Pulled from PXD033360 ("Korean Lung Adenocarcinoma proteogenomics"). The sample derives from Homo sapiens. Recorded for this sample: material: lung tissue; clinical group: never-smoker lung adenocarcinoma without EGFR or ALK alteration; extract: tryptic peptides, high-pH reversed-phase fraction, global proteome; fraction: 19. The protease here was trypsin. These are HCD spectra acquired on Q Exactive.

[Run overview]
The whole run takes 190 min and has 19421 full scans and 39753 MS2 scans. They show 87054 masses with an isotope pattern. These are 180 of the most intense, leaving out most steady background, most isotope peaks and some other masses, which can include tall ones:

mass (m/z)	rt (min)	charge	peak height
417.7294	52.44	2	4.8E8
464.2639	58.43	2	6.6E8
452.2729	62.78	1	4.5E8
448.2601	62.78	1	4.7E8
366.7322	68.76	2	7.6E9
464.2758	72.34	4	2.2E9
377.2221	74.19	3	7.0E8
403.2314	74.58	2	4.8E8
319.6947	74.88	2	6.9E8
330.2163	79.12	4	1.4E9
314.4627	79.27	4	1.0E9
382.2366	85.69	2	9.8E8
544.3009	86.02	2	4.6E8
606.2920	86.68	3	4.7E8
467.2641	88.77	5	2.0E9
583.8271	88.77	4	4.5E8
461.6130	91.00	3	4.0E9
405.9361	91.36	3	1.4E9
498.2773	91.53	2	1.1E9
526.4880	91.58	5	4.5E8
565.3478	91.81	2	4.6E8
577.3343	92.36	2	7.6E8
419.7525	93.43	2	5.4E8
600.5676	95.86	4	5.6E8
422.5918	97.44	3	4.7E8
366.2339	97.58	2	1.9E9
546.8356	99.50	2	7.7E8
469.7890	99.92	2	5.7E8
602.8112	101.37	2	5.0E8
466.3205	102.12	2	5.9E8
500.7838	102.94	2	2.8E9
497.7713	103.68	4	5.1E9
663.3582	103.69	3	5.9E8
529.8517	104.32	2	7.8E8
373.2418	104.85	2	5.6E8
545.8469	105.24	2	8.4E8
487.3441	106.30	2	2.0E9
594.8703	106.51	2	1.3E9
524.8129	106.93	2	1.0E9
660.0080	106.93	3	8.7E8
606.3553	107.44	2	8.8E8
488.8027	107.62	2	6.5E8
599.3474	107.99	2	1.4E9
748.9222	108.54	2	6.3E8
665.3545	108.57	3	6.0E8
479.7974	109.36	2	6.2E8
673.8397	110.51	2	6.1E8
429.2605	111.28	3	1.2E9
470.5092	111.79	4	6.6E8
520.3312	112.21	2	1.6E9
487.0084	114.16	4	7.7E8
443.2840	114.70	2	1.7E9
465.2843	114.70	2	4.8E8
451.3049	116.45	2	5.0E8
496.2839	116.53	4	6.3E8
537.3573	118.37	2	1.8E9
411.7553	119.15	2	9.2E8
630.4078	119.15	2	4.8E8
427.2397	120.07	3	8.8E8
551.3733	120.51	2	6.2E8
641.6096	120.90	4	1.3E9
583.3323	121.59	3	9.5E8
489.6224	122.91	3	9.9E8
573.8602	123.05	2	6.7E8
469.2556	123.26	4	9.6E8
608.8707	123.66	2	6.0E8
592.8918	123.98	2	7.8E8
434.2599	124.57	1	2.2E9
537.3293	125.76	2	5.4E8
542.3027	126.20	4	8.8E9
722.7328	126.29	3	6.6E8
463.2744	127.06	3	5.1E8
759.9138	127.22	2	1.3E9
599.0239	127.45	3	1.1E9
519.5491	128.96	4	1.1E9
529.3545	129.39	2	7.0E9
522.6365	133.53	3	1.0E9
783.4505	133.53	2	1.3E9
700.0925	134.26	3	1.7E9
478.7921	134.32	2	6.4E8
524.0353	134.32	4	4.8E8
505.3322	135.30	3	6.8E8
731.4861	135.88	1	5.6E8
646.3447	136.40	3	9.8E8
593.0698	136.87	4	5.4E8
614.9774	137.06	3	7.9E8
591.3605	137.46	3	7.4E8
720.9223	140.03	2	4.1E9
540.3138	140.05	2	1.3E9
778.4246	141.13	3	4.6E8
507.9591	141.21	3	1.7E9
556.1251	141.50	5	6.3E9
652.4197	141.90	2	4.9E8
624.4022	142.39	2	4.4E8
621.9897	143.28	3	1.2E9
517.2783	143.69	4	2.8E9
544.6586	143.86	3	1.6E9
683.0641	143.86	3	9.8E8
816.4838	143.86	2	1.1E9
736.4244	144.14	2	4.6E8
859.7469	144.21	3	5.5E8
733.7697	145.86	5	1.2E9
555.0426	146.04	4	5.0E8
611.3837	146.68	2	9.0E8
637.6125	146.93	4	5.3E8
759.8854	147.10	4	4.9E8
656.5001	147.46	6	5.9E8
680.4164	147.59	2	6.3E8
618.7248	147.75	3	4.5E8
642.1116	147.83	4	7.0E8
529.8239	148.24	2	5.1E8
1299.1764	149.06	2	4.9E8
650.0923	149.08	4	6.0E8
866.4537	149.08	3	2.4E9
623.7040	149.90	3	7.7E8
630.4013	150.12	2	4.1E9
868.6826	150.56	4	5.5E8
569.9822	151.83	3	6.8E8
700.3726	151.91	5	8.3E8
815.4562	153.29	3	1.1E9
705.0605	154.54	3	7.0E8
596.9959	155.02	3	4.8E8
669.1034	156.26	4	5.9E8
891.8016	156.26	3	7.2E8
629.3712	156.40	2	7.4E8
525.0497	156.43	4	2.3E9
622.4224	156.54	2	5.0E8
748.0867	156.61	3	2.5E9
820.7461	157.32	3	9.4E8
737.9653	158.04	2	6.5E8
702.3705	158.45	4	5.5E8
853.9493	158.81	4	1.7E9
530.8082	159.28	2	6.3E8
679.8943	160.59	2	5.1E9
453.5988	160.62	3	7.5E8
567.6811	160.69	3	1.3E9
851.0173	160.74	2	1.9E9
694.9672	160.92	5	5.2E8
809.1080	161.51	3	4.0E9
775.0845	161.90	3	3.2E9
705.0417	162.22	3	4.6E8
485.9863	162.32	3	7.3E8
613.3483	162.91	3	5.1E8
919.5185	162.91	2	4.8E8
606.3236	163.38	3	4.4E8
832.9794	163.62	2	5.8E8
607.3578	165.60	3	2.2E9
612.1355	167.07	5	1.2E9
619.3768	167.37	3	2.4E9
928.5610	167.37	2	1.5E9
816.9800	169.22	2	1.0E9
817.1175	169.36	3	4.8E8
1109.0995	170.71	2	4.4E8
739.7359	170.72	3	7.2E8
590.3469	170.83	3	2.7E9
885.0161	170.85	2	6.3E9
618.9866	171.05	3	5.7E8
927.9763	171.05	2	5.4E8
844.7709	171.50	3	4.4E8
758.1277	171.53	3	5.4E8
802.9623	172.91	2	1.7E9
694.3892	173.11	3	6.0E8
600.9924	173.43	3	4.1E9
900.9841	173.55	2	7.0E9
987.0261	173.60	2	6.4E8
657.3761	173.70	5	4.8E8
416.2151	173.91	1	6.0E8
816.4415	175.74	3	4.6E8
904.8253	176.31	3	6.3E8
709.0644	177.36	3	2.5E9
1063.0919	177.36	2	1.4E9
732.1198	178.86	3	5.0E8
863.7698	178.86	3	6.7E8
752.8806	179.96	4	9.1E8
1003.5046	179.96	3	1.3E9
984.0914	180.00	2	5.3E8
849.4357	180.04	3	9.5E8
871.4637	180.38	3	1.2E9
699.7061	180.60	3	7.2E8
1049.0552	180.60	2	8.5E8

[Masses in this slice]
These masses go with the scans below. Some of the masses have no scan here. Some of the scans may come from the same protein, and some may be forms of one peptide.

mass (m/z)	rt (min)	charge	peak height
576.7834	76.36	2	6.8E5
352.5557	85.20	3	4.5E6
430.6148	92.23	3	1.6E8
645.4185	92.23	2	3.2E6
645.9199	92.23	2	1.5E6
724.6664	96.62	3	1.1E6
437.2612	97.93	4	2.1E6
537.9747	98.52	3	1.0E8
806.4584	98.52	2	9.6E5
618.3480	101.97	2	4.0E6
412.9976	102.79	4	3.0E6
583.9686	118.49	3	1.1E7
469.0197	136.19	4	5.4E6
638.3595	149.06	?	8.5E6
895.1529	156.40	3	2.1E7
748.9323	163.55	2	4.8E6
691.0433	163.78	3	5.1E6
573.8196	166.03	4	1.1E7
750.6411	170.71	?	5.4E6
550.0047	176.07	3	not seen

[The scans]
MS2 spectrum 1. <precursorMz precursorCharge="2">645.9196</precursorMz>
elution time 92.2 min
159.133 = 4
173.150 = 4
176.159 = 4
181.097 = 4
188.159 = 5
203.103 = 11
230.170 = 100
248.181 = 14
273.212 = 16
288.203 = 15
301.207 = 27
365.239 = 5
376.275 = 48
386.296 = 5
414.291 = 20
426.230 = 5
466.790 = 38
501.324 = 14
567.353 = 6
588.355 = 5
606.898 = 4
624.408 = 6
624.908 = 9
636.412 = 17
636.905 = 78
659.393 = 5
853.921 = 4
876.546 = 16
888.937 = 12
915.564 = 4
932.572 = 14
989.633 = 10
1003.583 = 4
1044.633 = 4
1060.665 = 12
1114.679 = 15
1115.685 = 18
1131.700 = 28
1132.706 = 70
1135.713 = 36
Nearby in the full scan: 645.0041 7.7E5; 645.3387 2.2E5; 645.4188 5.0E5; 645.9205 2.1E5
What it could be:
* [TMT6plex]-AISSAVRK[TMT6plex] via the M+1 peak (99%)
Source protein: Fructose-1,6-bisphosphatase 1 (FBP1, P09467) (or a close relative)
Peak annotations:
159.133 = 4 ?
173.150 = 4 ?
176.159 = 4 ?
181.097 = 4 ?
188.159 = 5 ?
203.103 = 11 ?
230.170 = 100 intact tag
248.181 = 14 ?
273.212 = 16 a1
288.203 = 15 ?
301.207 = 27 b1
365.239 = 5 ?
376.275 = 48 y1
386.296 = 5 a2
414.291 = 20 b2
426.230 = 5 ?
466.790 = 38 ?
501.324 = 14 b3
567.353 = 6 ?
588.355 = 5 b4
606.898 = 4 ?
624.408 = 6 ?
624.908 = 9 ?
636.412 = 17 precursor-H2O 2+
636.905 = 78 precursor-NH3 2+
659.393 = 5 b5
853.921 = 4 ?
876.546 = 16 y6
888.937 = 12 ?
915.564 = 4 ?
932.572 = 14 ?
989.633 = 10 y7
1003.583 = 4 ?
1044.633 = 4 ?
1060.665 = 12 ?
1114.679 = 15 ?
1115.685 = 18 ?
1131.700 = 28 ?
1132.706 = 70 ?
1135.713 = 36 ?

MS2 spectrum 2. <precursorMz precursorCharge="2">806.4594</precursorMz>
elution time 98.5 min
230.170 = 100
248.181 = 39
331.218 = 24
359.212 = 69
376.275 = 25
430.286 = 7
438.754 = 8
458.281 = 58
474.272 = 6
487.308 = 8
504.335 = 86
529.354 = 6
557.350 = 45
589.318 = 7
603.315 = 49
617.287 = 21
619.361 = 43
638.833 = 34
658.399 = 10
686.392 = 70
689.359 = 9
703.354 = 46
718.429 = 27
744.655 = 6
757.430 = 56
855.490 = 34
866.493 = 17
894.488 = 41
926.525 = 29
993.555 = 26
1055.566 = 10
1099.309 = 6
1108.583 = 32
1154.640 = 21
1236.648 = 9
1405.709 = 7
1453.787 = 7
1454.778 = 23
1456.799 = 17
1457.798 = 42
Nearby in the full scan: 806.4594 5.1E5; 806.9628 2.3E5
What it could be:
* [TMT6plex]-EVVEAHVDQK[TMT6plex] (99%)
Source protein: Glutamine amidotransferase-like class 1 domain-containing protein 3, mitochondrial (GATD3, P0DPI2)
Peak annotations:
230.170 = 100 intact tag
248.181 = 39 ?
331.218 = 24 a1
359.212 = 69 b1
376.275 = 25 y1
430.286 = 7 a2
438.754 = 8 ?
458.281 = 58 b2
474.272 = 6 ?
487.308 = 8 y2-NH3
504.335 = 86 y2
529.354 = 6 a3
557.350 = 45 b3
589.318 = 7 ?
603.315 = 49 ?
617.287 = 21 ?
619.361 = 43 y3
638.833 = 34 ?
658.399 = 10 a4
686.392 = 70 b4
689.359 = 9 ?
703.354 = 46 ?
718.429 = 27 y4
744.655 = 6 ?
757.430 = 56 b5
855.490 = 34 y5
866.493 = 17 a6
894.488 = 41 b6
926.525 = 29 y6
993.555 = 26 b7
1055.566 = 10 y7
1099.309 = 6 ?
1108.583 = 32 b8
1154.640 = 21 y8
1236.648 = 9 b9
1405.709 = 7 ?
1453.787 = 7 ?
1454.778 = 23 ?
1456.799 = 17 ?
1457.798 = 42 ?

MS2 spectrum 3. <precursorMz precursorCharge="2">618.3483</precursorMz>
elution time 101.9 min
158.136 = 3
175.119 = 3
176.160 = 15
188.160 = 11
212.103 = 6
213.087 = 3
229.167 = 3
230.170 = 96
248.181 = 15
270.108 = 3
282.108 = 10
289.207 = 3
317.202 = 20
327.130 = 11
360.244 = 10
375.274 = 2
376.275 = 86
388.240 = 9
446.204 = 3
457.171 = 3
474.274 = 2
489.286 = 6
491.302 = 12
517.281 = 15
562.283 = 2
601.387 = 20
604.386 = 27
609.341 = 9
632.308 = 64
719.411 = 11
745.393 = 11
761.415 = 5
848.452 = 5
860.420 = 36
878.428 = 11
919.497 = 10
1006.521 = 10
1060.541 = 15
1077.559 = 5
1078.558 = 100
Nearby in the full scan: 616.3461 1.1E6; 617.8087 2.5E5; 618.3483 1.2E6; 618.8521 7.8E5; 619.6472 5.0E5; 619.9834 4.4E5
What it could be:
* [TMT6plex]-SAEDLDK[TMT6plex] (99%)
Source protein: Glutathione S-transferase A1 (GSTA1, P08263) (or a close relative)
Peak annotations:
158.136 = 3 ?
175.119 = 3 ?
176.160 = 15 ?
188.160 = 11 ?
212.103 = 6 ?
213.087 = 3 ?
229.167 = 3 ?
230.170 = 96 intact tag
248.181 = 15 ?
270.108 = 3 ?
282.108 = 10 ?
289.207 = 3 a1
317.202 = 20 b1
327.130 = 11 ?
360.244 = 10 a2
375.274 = 2 ?
376.275 = 86 y1
388.240 = 9 b2
446.204 = 3 ?
457.171 = 3 ?
474.274 = 2 y2-NH3
489.286 = 6 a3
491.302 = 12 y2
517.281 = 15 b3
562.283 = 2 ?
601.387 = 20 ?
604.386 = 27 y3
609.341 = 9 precursor-H2O 2+
632.308 = 64 b4
719.411 = 11 y4
745.393 = 11 b5
761.415 = 5 ?
848.452 = 5 y5
860.420 = 36 b6
878.428 = 11 ?
919.497 = 10 y6
1006.521 = 10 ?
1060.541 = 15 ?
1077.559 = 5 ?
1078.558 = 100 ?

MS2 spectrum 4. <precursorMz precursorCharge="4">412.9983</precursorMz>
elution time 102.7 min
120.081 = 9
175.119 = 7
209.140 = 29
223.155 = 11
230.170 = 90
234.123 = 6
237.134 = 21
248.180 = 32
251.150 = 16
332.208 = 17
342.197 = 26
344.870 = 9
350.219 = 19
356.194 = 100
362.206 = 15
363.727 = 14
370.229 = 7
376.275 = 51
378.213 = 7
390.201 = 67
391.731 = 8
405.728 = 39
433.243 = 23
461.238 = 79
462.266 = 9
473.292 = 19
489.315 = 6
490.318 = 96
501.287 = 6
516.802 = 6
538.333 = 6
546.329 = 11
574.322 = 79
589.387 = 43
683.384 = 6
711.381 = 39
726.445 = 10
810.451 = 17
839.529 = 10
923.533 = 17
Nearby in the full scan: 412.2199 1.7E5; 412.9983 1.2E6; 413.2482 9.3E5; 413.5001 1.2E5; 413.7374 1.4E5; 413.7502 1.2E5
What it could be:
* [TMT6plex]-C[Carbamidomethyl]AIHVLHVNK[TMT6plex] (99%)
Source protein: Liprin-beta-2 (PPFIBP2, Q8ND30)
Peak annotations:
120.081 = 9 ?
175.119 = 7 ?
209.140 = 29 int HV-CO
223.155 = 11 int IH-CO
230.170 = 90 intact tag
234.123 = 6 ?
237.134 = 21 int HV
248.180 = 32 ?
251.150 = 16 int IH
332.208 = 17 ?
342.197 = 26 ?
344.870 = 9 ?
350.219 = 19 int IHV
356.194 = 100 b4 2+
362.206 = 15 a1
363.727 = 14 y4 2+
370.229 = 7 ?
376.275 = 51 y1
378.213 = 7 ?
390.201 = 67 b1
391.731 = 8 ?
405.728 = 39 b5 2+
433.243 = 23 a2
461.238 = 79 b2
462.266 = 9 b6 2+
473.292 = 19 y2-NH3
489.315 = 6 ?
490.318 = 96 y2
501.287 = 6 ?
516.802 = 6 ?
538.333 = 6 y7 2+
546.329 = 11 a3
574.322 = 79 b3
589.387 = 43 y3
683.384 = 6 a4
711.381 = 39 b4
726.445 = 10 y4
810.451 = 17 b5
839.529 = 10 y5
923.533 = 17 b6

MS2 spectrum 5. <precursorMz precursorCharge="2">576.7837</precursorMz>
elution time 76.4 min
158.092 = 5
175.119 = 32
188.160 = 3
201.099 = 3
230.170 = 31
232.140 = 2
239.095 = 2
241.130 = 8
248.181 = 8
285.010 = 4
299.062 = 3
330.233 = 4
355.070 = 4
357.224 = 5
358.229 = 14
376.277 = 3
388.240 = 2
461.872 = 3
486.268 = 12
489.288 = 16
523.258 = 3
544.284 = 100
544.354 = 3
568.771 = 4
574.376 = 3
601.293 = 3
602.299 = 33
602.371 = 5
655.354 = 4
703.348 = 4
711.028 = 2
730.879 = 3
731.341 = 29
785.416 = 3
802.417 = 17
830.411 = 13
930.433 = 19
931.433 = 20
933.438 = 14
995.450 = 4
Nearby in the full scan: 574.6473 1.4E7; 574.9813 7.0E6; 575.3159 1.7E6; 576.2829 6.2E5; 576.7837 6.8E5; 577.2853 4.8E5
What it could be: unknown

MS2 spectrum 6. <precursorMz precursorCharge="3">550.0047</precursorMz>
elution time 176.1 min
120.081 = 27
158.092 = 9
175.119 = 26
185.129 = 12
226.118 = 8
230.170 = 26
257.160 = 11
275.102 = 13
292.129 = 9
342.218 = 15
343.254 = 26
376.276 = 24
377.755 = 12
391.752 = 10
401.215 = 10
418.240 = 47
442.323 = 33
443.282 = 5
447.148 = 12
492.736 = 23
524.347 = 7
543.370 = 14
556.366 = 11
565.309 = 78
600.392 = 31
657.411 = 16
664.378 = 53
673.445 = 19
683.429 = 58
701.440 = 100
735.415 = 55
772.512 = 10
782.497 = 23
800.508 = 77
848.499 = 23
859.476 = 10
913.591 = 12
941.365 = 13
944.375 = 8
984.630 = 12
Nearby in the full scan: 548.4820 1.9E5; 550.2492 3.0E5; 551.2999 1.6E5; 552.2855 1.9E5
What it could be:
* [TMT6plex]-LVTGTVLAVFGSVR (99%)
Source protein: DNA polymerase delta subunit 2 (POLD2, P49005)
Peak annotations:
120.081 = 27 F immonium
158.092 = 9 y1-NH3
175.119 = 26 y1
185.129 = 12 int LA
226.118 = 8 ?
230.170 = 26 intact tag
257.160 = 11 y2-NH3
275.102 = 13 ?
292.129 = 9 int FGS
342.218 = 15 ?
343.254 = 26 b1
376.276 = 24 ?
377.755 = 12 ?
391.752 = 10 ?
401.215 = 10 y4-NH3
418.240 = 47 y4
442.323 = 33 b2
443.282 = 5 ?
447.148 = 12 ?
492.736 = 23 ?
524.347 = 7 ?
543.370 = 14 b3
556.366 = 11 ?
565.309 = 78 y5
600.392 = 31 b4
657.411 = 16 ?
664.378 = 53 y6
673.445 = 19 a5
683.429 = 58 b5-H2O
701.440 = 100 b5
735.415 = 55 y7
772.512 = 10 a6
782.497 = 23 b6-H2O
800.508 = 77 b6
848.499 = 23 y8
859.476 = 10 ?
913.591 = 12 b7
941.365 = 13 ?
944.375 = 8 ?
984.630 = 12 b8

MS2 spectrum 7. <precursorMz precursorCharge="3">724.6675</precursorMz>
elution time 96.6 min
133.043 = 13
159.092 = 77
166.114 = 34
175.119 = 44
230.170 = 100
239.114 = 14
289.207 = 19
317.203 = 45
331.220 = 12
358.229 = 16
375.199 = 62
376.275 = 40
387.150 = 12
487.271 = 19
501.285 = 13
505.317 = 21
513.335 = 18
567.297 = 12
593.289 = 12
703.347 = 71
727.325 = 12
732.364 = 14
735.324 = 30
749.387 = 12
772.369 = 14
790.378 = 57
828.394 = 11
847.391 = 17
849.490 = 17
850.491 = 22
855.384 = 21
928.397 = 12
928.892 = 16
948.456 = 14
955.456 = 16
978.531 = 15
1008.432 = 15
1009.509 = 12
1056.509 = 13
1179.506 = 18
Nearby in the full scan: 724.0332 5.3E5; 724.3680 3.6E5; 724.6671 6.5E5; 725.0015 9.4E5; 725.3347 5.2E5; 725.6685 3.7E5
What it could be:
* [TMT6plex]-SPSSDSWTC[Carbamidomethyl]ADTSTERR (90%)
Source protein: ADP-ribosylation factor GTPase-activating protein 1 (ARFGAP1, Q8N6T3)
Peak annotations:
133.043 = 13 C(cam) immonium
159.092 = 77 W immonium
166.114 = 34 y2 2+
175.119 = 44 y1
230.170 = 100 intact tag
239.114 = 14 ?
289.207 = 19 a1
317.203 = 45 b1
331.220 = 12 y2
358.229 = 16 ?
375.199 = 62 y6 2+
376.275 = 40 ?
387.150 = 12 int PSSD
487.271 = 19 ?
501.285 = 13 b3
505.317 = 21 ?
513.335 = 18 ?
567.297 = 12 ?
593.289 = 12 ?
703.347 = 71 b5
727.325 = 12 ?
732.364 = 14 y6-NH3
735.324 = 30 y12 2+
749.387 = 12 y6
772.369 = 14 b6-H2O
790.378 = 57 b6
828.394 = 11 ?
847.391 = 17 y7-NH3
849.490 = 17 ?
850.491 = 22 ?
855.384 = 21 ?
928.397 = 12 y16 2+
928.892 = 16 y16 2+ isotope
948.456 = 14 ?
955.456 = 16 ?
978.531 = 15 ?
1008.432 = 15 ?
1009.509 = 12 ?
1056.509 = 13 ?
1179.506 = 18 y10-NH3

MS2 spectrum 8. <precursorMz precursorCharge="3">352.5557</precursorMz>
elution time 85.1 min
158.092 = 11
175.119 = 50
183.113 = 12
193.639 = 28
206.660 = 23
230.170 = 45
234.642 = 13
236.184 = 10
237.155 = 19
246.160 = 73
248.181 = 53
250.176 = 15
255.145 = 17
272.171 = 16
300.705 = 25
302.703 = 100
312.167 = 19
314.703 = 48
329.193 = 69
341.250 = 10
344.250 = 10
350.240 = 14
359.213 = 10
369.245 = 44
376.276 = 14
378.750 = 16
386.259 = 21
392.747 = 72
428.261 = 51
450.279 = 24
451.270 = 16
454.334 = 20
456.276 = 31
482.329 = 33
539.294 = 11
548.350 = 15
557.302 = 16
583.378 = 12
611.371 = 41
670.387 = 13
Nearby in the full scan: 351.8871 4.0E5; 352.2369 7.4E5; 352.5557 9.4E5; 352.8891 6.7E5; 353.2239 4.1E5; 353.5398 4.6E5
What it could be:
* [TMT6plex]-RLLDGPR (99%)
Source protein: Proline-rich transmembrane protein 3 (PRRT3, Q5FWE3)
Peak annotations:
158.092 = 11 y1-NH3
175.119 = 50 y1
183.113 = 12 ?
193.639 = 28 b1 2+
206.660 = 23 ?
230.170 = 45 intact tag
234.642 = 13 ?
236.184 = 10 ?
237.155 = 19 ?
246.160 = 73 ?
248.181 = 53 ?
250.176 = 15 ?
255.145 = 17 y2-NH3
272.171 = 16 y2
300.705 = 25 ?
302.703 = 100 ?
312.167 = 19 y3-NH3
314.703 = 48 ?
329.193 = 69 y3
341.250 = 10 ?
344.250 = 10 ?
350.240 = 14 ?
359.213 = 10 ?
369.245 = 44 ?
376.276 = 14 ?
378.750 = 16 ?
386.259 = 21 ?
392.747 = 72 b5 2+
428.261 = 51 ?
450.279 = 24 ?
451.270 = 16 ?
454.334 = 20 ?
456.276 = 31 ?
482.329 = 33 b2-NH3
539.294 = 11 y5-H2O
548.350 = 15 ?
557.302 = 16 y5
583.378 = 12 ?
611.371 = 41 ?
670.387 = 13 y6

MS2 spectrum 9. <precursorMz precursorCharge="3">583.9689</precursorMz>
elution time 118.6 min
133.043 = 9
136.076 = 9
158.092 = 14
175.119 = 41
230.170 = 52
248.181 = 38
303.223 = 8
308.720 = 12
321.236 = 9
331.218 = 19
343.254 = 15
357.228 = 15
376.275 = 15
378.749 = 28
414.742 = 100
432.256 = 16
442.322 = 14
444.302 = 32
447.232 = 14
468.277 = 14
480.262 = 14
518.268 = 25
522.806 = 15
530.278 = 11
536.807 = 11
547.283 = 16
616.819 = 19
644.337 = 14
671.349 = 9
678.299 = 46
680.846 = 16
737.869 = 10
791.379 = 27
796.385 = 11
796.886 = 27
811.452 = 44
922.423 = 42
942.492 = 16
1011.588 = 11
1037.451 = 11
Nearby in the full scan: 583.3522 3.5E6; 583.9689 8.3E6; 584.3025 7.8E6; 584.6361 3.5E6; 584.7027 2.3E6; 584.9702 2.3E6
What it could be:
* [TMT6plex]-IVRDDMLC[Carbamidomethyl]AGNTR (99%)
Source protein: Tryptase beta-2 (TPSB2, P20231) (or a close relative)
Peak annotations:
133.043 = 9 C(cam) immonium
136.076 = 9 ?
158.092 = 14 y1-NH3
175.119 = 41 y1
230.170 = 52 intact tag
248.181 = 38 ?
303.223 = 8 ?
308.720 = 12 ?
321.236 = 9 ?
331.218 = 19 ?
343.254 = 15 b1
357.228 = 15 b4 2+
376.275 = 15 ?
378.749 = 28 ?
414.742 = 100 b5 2+
432.256 = 16 ?
442.322 = 14 b2
444.302 = 32 ?
447.232 = 14 y4
468.277 = 14 ?
480.262 = 14 b6 2+
518.268 = 25 y5
522.806 = 15 ?
530.278 = 11 ?
536.807 = 11 b7 2+
547.283 = 16 ?
616.819 = 19 b8 2+
644.337 = 14 ?
671.349 = 9 ?
678.299 = 46 y6
680.846 = 16 b10 2+
737.869 = 10 b11 2+
791.379 = 27 y7
796.385 = 11 ?
796.886 = 27 ?
811.452 = 44 b5-NH3
922.423 = 42 y8
942.492 = 16 b6-NH3
1011.588 = 11 ?
1037.451 = 11 y9

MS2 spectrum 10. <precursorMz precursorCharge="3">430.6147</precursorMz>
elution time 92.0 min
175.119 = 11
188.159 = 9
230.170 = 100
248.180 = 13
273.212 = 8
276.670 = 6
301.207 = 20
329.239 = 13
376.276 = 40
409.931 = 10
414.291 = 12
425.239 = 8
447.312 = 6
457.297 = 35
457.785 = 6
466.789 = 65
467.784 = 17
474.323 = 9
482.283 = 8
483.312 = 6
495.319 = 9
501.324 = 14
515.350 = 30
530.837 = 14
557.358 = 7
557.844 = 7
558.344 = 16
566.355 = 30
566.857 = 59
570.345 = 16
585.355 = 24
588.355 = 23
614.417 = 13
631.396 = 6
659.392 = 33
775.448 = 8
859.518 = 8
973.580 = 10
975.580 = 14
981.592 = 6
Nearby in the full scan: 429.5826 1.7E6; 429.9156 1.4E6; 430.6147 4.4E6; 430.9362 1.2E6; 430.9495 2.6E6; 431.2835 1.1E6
What it could be:
* [TMT6plex]-AISSAVRK[TMT6plex] (99%)
Source protein: Fructose-1,6-bisphosphatase 1 (FBP1, P09467) (or a close relative)
Peak annotations:
175.119 = 11 ?
188.159 = 9 ?
230.170 = 100 intact tag
248.180 = 13 ?
273.212 = 8 a1
276.670 = 6 ?
301.207 = 20 b1
329.239 = 13 ?
376.276 = 40 y1
409.931 = 10 ?
414.291 = 12 b2
425.239 = 8 ?
447.312 = 6 ?
457.297 = 35 ?
457.785 = 6 b7 2+
466.789 = 65 ?
467.784 = 17 ?
474.323 = 9 ?
482.283 = 8 ?
483.312 = 6 b3-H2O
495.319 = 9 y7 2+
501.324 = 14 b3
515.350 = 30 y2-NH3
530.837 = 14 ?
557.358 = 7 ?
557.844 = 7 ?
558.344 = 16 ?
566.355 = 30 ?
566.857 = 59 ?
570.345 = 16 b4-H2O
585.355 = 24 ?
588.355 = 23 b4
614.417 = 13 y3-NH3
631.396 = 6 a5
659.392 = 33 b5
775.448 = 8 ?
859.518 = 8 y6-NH3
973.580 = 10 ?
975.580 = 14 ?
981.592 = 6 ?

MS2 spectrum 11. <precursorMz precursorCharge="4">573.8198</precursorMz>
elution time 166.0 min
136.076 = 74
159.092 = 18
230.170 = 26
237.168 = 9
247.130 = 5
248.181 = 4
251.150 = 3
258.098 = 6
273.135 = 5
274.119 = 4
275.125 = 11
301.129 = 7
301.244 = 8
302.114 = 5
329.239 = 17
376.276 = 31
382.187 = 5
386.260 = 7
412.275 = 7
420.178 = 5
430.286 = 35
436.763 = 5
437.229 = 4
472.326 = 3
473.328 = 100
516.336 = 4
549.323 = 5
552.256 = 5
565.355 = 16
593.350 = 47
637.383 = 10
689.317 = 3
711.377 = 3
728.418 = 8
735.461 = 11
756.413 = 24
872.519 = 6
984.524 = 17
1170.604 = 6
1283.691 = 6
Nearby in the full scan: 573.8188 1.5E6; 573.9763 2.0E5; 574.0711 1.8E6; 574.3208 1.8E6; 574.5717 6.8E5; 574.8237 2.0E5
What it could be:
* [TMT6plex]-VTYYLDWIHHYVPK[TMT6plex] (99%)
Source protein: Tryptase beta-2 (TPSB2, P20231) (or a close relative)
Peak annotations:
136.076 = 74 Y immonium
159.092 = 18 W immonium
230.170 = 26 intact tag
237.168 = 9 y2 2+
247.130 = 5 int HH-CO
248.181 = 4 ?
251.150 = 3 int IH
258.098 = 6 ?
273.135 = 5 int HY-CO
274.119 = 4 int DW-CO
275.125 = 11 int HH
301.129 = 7 int HY
301.244 = 8 a1
302.114 = 5 int DW
329.239 = 17 b1
376.276 = 31 y1
382.187 = 5 ?
386.260 = 7 ?
412.275 = 7 b2-H2O
420.178 = 5 ?
430.286 = 35 b2
436.763 = 5 y5 2+
437.229 = 4 int WIH
472.326 = 3 ?
473.328 = 100 y2
516.336 = 4 ?
549.323 = 5 ?
552.256 = 5 int DWIH
565.355 = 16 a3
593.350 = 47 b3
637.383 = 10 ?
689.317 = 3 ?
711.377 = 3 ?
728.418 = 8 a4
735.461 = 11 y4
756.413 = 24 b4
872.519 = 6 y5
984.524 = 17 b6
1170.604 = 6 b7
1283.691 = 6 b8

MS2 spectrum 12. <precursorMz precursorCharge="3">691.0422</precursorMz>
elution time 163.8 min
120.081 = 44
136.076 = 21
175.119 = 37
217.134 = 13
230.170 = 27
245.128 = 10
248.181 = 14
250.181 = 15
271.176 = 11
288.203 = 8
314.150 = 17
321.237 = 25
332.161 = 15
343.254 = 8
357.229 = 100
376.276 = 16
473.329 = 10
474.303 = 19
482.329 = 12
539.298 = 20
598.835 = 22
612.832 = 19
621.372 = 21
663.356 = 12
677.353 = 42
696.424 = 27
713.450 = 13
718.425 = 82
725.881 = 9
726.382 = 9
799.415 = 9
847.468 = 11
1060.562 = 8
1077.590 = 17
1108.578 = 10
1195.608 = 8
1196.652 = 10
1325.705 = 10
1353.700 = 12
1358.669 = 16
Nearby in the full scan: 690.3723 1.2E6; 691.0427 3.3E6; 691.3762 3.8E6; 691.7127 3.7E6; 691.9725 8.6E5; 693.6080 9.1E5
What it could be:
* [TMT6plex]-LRVDYSGGFEPFSVLR (99%)
Source protein: Double-strand break repair protein MRE11 (MRE11, P49959)
Peak annotations:
120.081 = 44 F immonium
136.076 = 21 Y immonium
175.119 = 37 y1
217.134 = 13 int PF-CO
230.170 = 27 intact tag
245.128 = 10 int PF
248.181 = 14 ?
250.181 = 15 b2 2+
271.176 = 11 y2-NH3
288.203 = 8 y2
314.150 = 17 int PFS-H2O
321.237 = 25 ?
332.161 = 15 int PFS
343.254 = 8 b1
357.229 = 100 b4 2+
376.276 = 16 ?
473.329 = 10 ?
474.303 = 19 y4
482.329 = 12 b2-NH3
539.298 = 20 b8 2+
598.835 = 22 ?
612.832 = 19 b9 2+
621.372 = 21 y5
663.356 = 12 ?
677.353 = 42 b10 2+
696.424 = 27 b4-NH3
713.450 = 13 b4
718.425 = 82 y6
725.881 = 9 b11 2+
726.382 = 9 b11 2+ isotope
799.415 = 9 b12 2+
847.468 = 11 y7
1060.562 = 8 b8-NH3
1077.590 = 17 b8
1108.578 = 10 y10
1195.608 = 8 y11
1196.652 = 10 ?
1325.705 = 10 a10
1353.700 = 12 b10
1358.669 = 16 y12

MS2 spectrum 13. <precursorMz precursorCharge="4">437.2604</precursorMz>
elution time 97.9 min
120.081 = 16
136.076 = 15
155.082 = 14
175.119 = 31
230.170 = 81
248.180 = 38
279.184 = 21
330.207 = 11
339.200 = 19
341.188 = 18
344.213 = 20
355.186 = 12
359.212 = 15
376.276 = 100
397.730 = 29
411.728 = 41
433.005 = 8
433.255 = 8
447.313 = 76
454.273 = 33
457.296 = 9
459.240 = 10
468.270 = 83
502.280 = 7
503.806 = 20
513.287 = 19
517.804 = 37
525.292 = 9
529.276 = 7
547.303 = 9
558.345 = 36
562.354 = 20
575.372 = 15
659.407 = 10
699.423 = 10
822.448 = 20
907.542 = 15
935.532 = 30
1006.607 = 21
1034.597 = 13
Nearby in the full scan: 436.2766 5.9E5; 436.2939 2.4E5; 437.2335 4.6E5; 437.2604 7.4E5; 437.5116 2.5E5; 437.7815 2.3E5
What it could be:
* [TMT6plex]-RC[Carbamidomethyl]YLLVHQAK[TMT6plex] (99%)
Source protein: RNA cytosine C(5)-methyltransferase NSUN2 (NSUN2, Q08J23)
Peak annotations:
120.081 = 16 ?
136.076 = 15 Y immonium
155.082 = 14 ?
175.119 = 31 ?
230.170 = 81 intact tag
248.180 = 38 ?
279.184 = 21 ?
330.207 = 11 ?
339.200 = 19 ?
341.188 = 18 ?
344.213 = 20 ?
355.186 = 12 b3 2+
359.212 = 15 ?
376.276 = 100 y1
397.730 = 29 ?
411.728 = 41 b4 2+
433.005 = 8 precursor-NH3 4+
433.255 = 8 precursor-NH3 4+ isotope
447.313 = 76 y2
454.273 = 33 ?
457.296 = 9 ?
459.240 = 10 ?
468.270 = 83 b5 2+
502.280 = 7 ?
503.806 = 20 ?
513.287 = 19 ?
517.804 = 37 b6 2+
525.292 = 9 ?
529.276 = 7 b2-NH3
547.303 = 9 ?
558.345 = 36 y3-NH3
562.354 = 20 ?
575.372 = 15 y3
659.407 = 10 ?
699.423 = 10 ?
822.448 = 20 b4
907.542 = 15 a5
935.532 = 30 b5
1006.607 = 21 a6
1034.597 = 13 b6

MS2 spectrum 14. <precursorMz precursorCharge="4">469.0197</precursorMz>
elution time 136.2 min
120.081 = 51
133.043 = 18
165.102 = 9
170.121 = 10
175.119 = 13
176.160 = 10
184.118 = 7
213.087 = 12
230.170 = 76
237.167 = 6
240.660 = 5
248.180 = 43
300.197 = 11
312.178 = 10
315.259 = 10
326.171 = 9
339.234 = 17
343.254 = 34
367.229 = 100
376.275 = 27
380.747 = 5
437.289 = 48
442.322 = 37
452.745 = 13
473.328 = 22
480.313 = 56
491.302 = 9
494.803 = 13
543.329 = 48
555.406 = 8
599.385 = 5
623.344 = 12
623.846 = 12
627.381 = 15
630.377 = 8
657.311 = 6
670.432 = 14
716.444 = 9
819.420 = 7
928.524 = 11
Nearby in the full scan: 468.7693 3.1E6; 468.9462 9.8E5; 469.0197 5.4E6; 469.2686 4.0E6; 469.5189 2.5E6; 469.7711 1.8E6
What it could be:
* [TMT6plex]-HLFC[Carbamidomethyl]PDLLRDK[TMT6plex] via the M+1 peak (99%)
Source protein: Peroxisomal 2,4-dienoyl-CoA reductase [(3E)-enoyl-CoA-producing] (DECR2, Q9NUI1)
Peak annotations:
120.081 = 51 F immonium
133.043 = 18 C(cam) immonium
165.102 = 9 ?
170.121 = 10 ?
175.119 = 13 ?
176.160 = 10 ?
184.118 = 7 b1 2+
213.087 = 12 int PD
230.170 = 76 intact tag
237.167 = 6 ?
240.660 = 5 b2 2+
248.180 = 43 ?
300.197 = 11 ?
312.178 = 10 y8 4+
315.259 = 10 ?
326.171 = 9 int PDL
339.234 = 17 a1
343.254 = 34 ?
367.229 = 100 b1
376.275 = 27 y1
380.747 = 5 y4 2+
437.289 = 48 y5 2+
442.322 = 37 ?
452.745 = 13 ?
473.328 = 22 ?
480.313 = 56 b2
491.302 = 9 y2
494.803 = 13 y6 2+
543.329 = 48 y7 2+
555.406 = 8 ?
599.385 = 5 a3
623.344 = 12 y8 2+
623.846 = 12 y8 2+ isotope
627.381 = 15 b3
630.377 = 8 y3-NH3
657.311 = 6 ?
670.432 = 14 ?
716.444 = 9 ?
819.420 = 7 ?
928.524 = 11 ?

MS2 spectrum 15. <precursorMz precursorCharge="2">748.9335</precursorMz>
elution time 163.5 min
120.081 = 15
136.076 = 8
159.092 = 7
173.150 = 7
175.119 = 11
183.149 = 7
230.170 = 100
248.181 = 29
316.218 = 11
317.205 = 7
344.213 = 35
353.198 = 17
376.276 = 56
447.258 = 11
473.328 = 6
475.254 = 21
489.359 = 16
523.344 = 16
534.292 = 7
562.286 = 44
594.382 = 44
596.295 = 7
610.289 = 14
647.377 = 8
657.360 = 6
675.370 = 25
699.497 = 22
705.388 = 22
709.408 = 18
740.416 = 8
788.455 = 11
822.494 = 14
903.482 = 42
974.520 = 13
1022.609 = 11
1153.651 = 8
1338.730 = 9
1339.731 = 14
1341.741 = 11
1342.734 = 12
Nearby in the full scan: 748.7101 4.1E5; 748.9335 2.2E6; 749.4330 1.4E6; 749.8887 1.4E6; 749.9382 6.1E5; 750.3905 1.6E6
What it could be:
* [TMT6plex]-NMSIIDAFK[TMT6plex] (99%)
Source protein: Double-strand break repair protein MRE11 (MRE11, P49959)
Peak annotations:
120.081 = 15 F immonium
136.076 = 8 ?
159.092 = 7 ?
173.150 = 7 ?
175.119 = 11 ?
183.149 = 7 ?
230.170 = 100 intact tag
248.181 = 29 ?
316.218 = 11 a1
317.205 = 7 ?
344.213 = 35 b1
353.198 = 17 ?
376.276 = 56 y1
447.258 = 11 a2
473.328 = 6 ?
475.254 = 21 b2
489.359 = 16 ?
523.344 = 16 y2
534.292 = 7 a3
562.286 = 44 b3
594.382 = 44 y3
596.295 = 7 ?
610.289 = 14 ?
647.377 = 8 a4
657.360 = 6 b4-H2O
675.370 = 25 b4
699.497 = 22 ?
705.388 = 22 ?
709.408 = 18 y4
740.416 = 8 precursor-NH3 2+
788.455 = 11 b5
822.494 = 14 y5
903.482 = 42 b6
974.520 = 13 b7
1022.609 = 11 y7
1153.651 = 8 y8
1338.730 = 9 ?
1339.731 = 14 ?
1341.741 = 11 ?
1342.734 = 12 ?

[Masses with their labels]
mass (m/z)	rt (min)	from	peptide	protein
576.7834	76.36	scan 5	unknown	-
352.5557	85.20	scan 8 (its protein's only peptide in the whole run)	[TMT6plex]-RLLDGPR	PRRT3 (rests on one peptide)
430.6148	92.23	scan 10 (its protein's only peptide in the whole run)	[TMT6plex]-AISSAVRK[TMT6plex]	FBP1 (or a close relative) (rests on one peptide)
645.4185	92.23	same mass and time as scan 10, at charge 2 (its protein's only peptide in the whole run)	[TMT6plex]-AISSAVRK[TMT6plex]	FBP1 (or a close relative) (rests on one peptide)
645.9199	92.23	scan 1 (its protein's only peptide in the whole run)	[TMT6plex]-AISSAVRK[TMT6plex] via the M+1 peak	FBP1 (or a close relative) (rests on one peptide)
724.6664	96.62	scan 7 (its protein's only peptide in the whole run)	[TMT6plex]-SPSSDSWTC[Carbamidomethyl]ADTSTERR	ARFGAP1 (rests on one peptide)
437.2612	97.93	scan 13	[TMT6plex]-RC[Carbamidomethyl]YLLVHQAK[TMT6plex]	NSUN2
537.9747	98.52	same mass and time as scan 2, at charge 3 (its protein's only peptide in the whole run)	[TMT6plex]-EVVEAHVDQK[TMT6plex]	GATD3 (rests on one peptide)
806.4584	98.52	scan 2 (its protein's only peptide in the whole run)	[TMT6plex]-EVVEAHVDQK[TMT6plex]	GATD3 (rests on one peptide)
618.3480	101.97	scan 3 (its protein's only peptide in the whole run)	[TMT6plex]-SAEDLDK[TMT6plex]	GSTA1 (or a close relative) (rests on one peptide)
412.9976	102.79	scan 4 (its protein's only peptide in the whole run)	[TMT6plex]-C[Carbamidomethyl]AIHVLHVNK[TMT6plex]	PPFIBP2 (rests on one peptide)
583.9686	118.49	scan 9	[TMT6plex]-IVRDDMLC[Carbamidomethyl]AGNTR	TPSB2 (or a close relative)
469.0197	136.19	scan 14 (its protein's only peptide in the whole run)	[TMT6plex]-HLFC[Carbamidomethyl]PDLLRDK[TMT6plex] via the M+1 peak	DECR2 (rests on one peptide)
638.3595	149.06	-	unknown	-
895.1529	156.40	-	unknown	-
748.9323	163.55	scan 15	[TMT6plex]-NMSIIDAFK[TMT6plex]	MRE11
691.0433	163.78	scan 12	[TMT6plex]-LRVDYSGGFEPFSVLR	MRE11
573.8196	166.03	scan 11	[TMT6plex]-VTYYLDWIHHYVPK[TMT6plex]	TPSB2 (or a close relative)
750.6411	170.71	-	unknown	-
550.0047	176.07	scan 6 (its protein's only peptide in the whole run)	[TMT6plex]-LVTGTVLAVFGSVR	POLD2 (rests on one peptide)

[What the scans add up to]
- Scans 9 and 11: 2 peptides of Tryptase beta-2 (TPSB2, P20231). These scans cover residues 204-216 and 260-273 of its 275 residues. Each could also come from a close relative.
- Scans 12 and 15: 2 peptides of Double-strand break repair protein MRE11 (MRE11, P49959). These scans cover residues 365-380 and 617-625 of its 708 residues.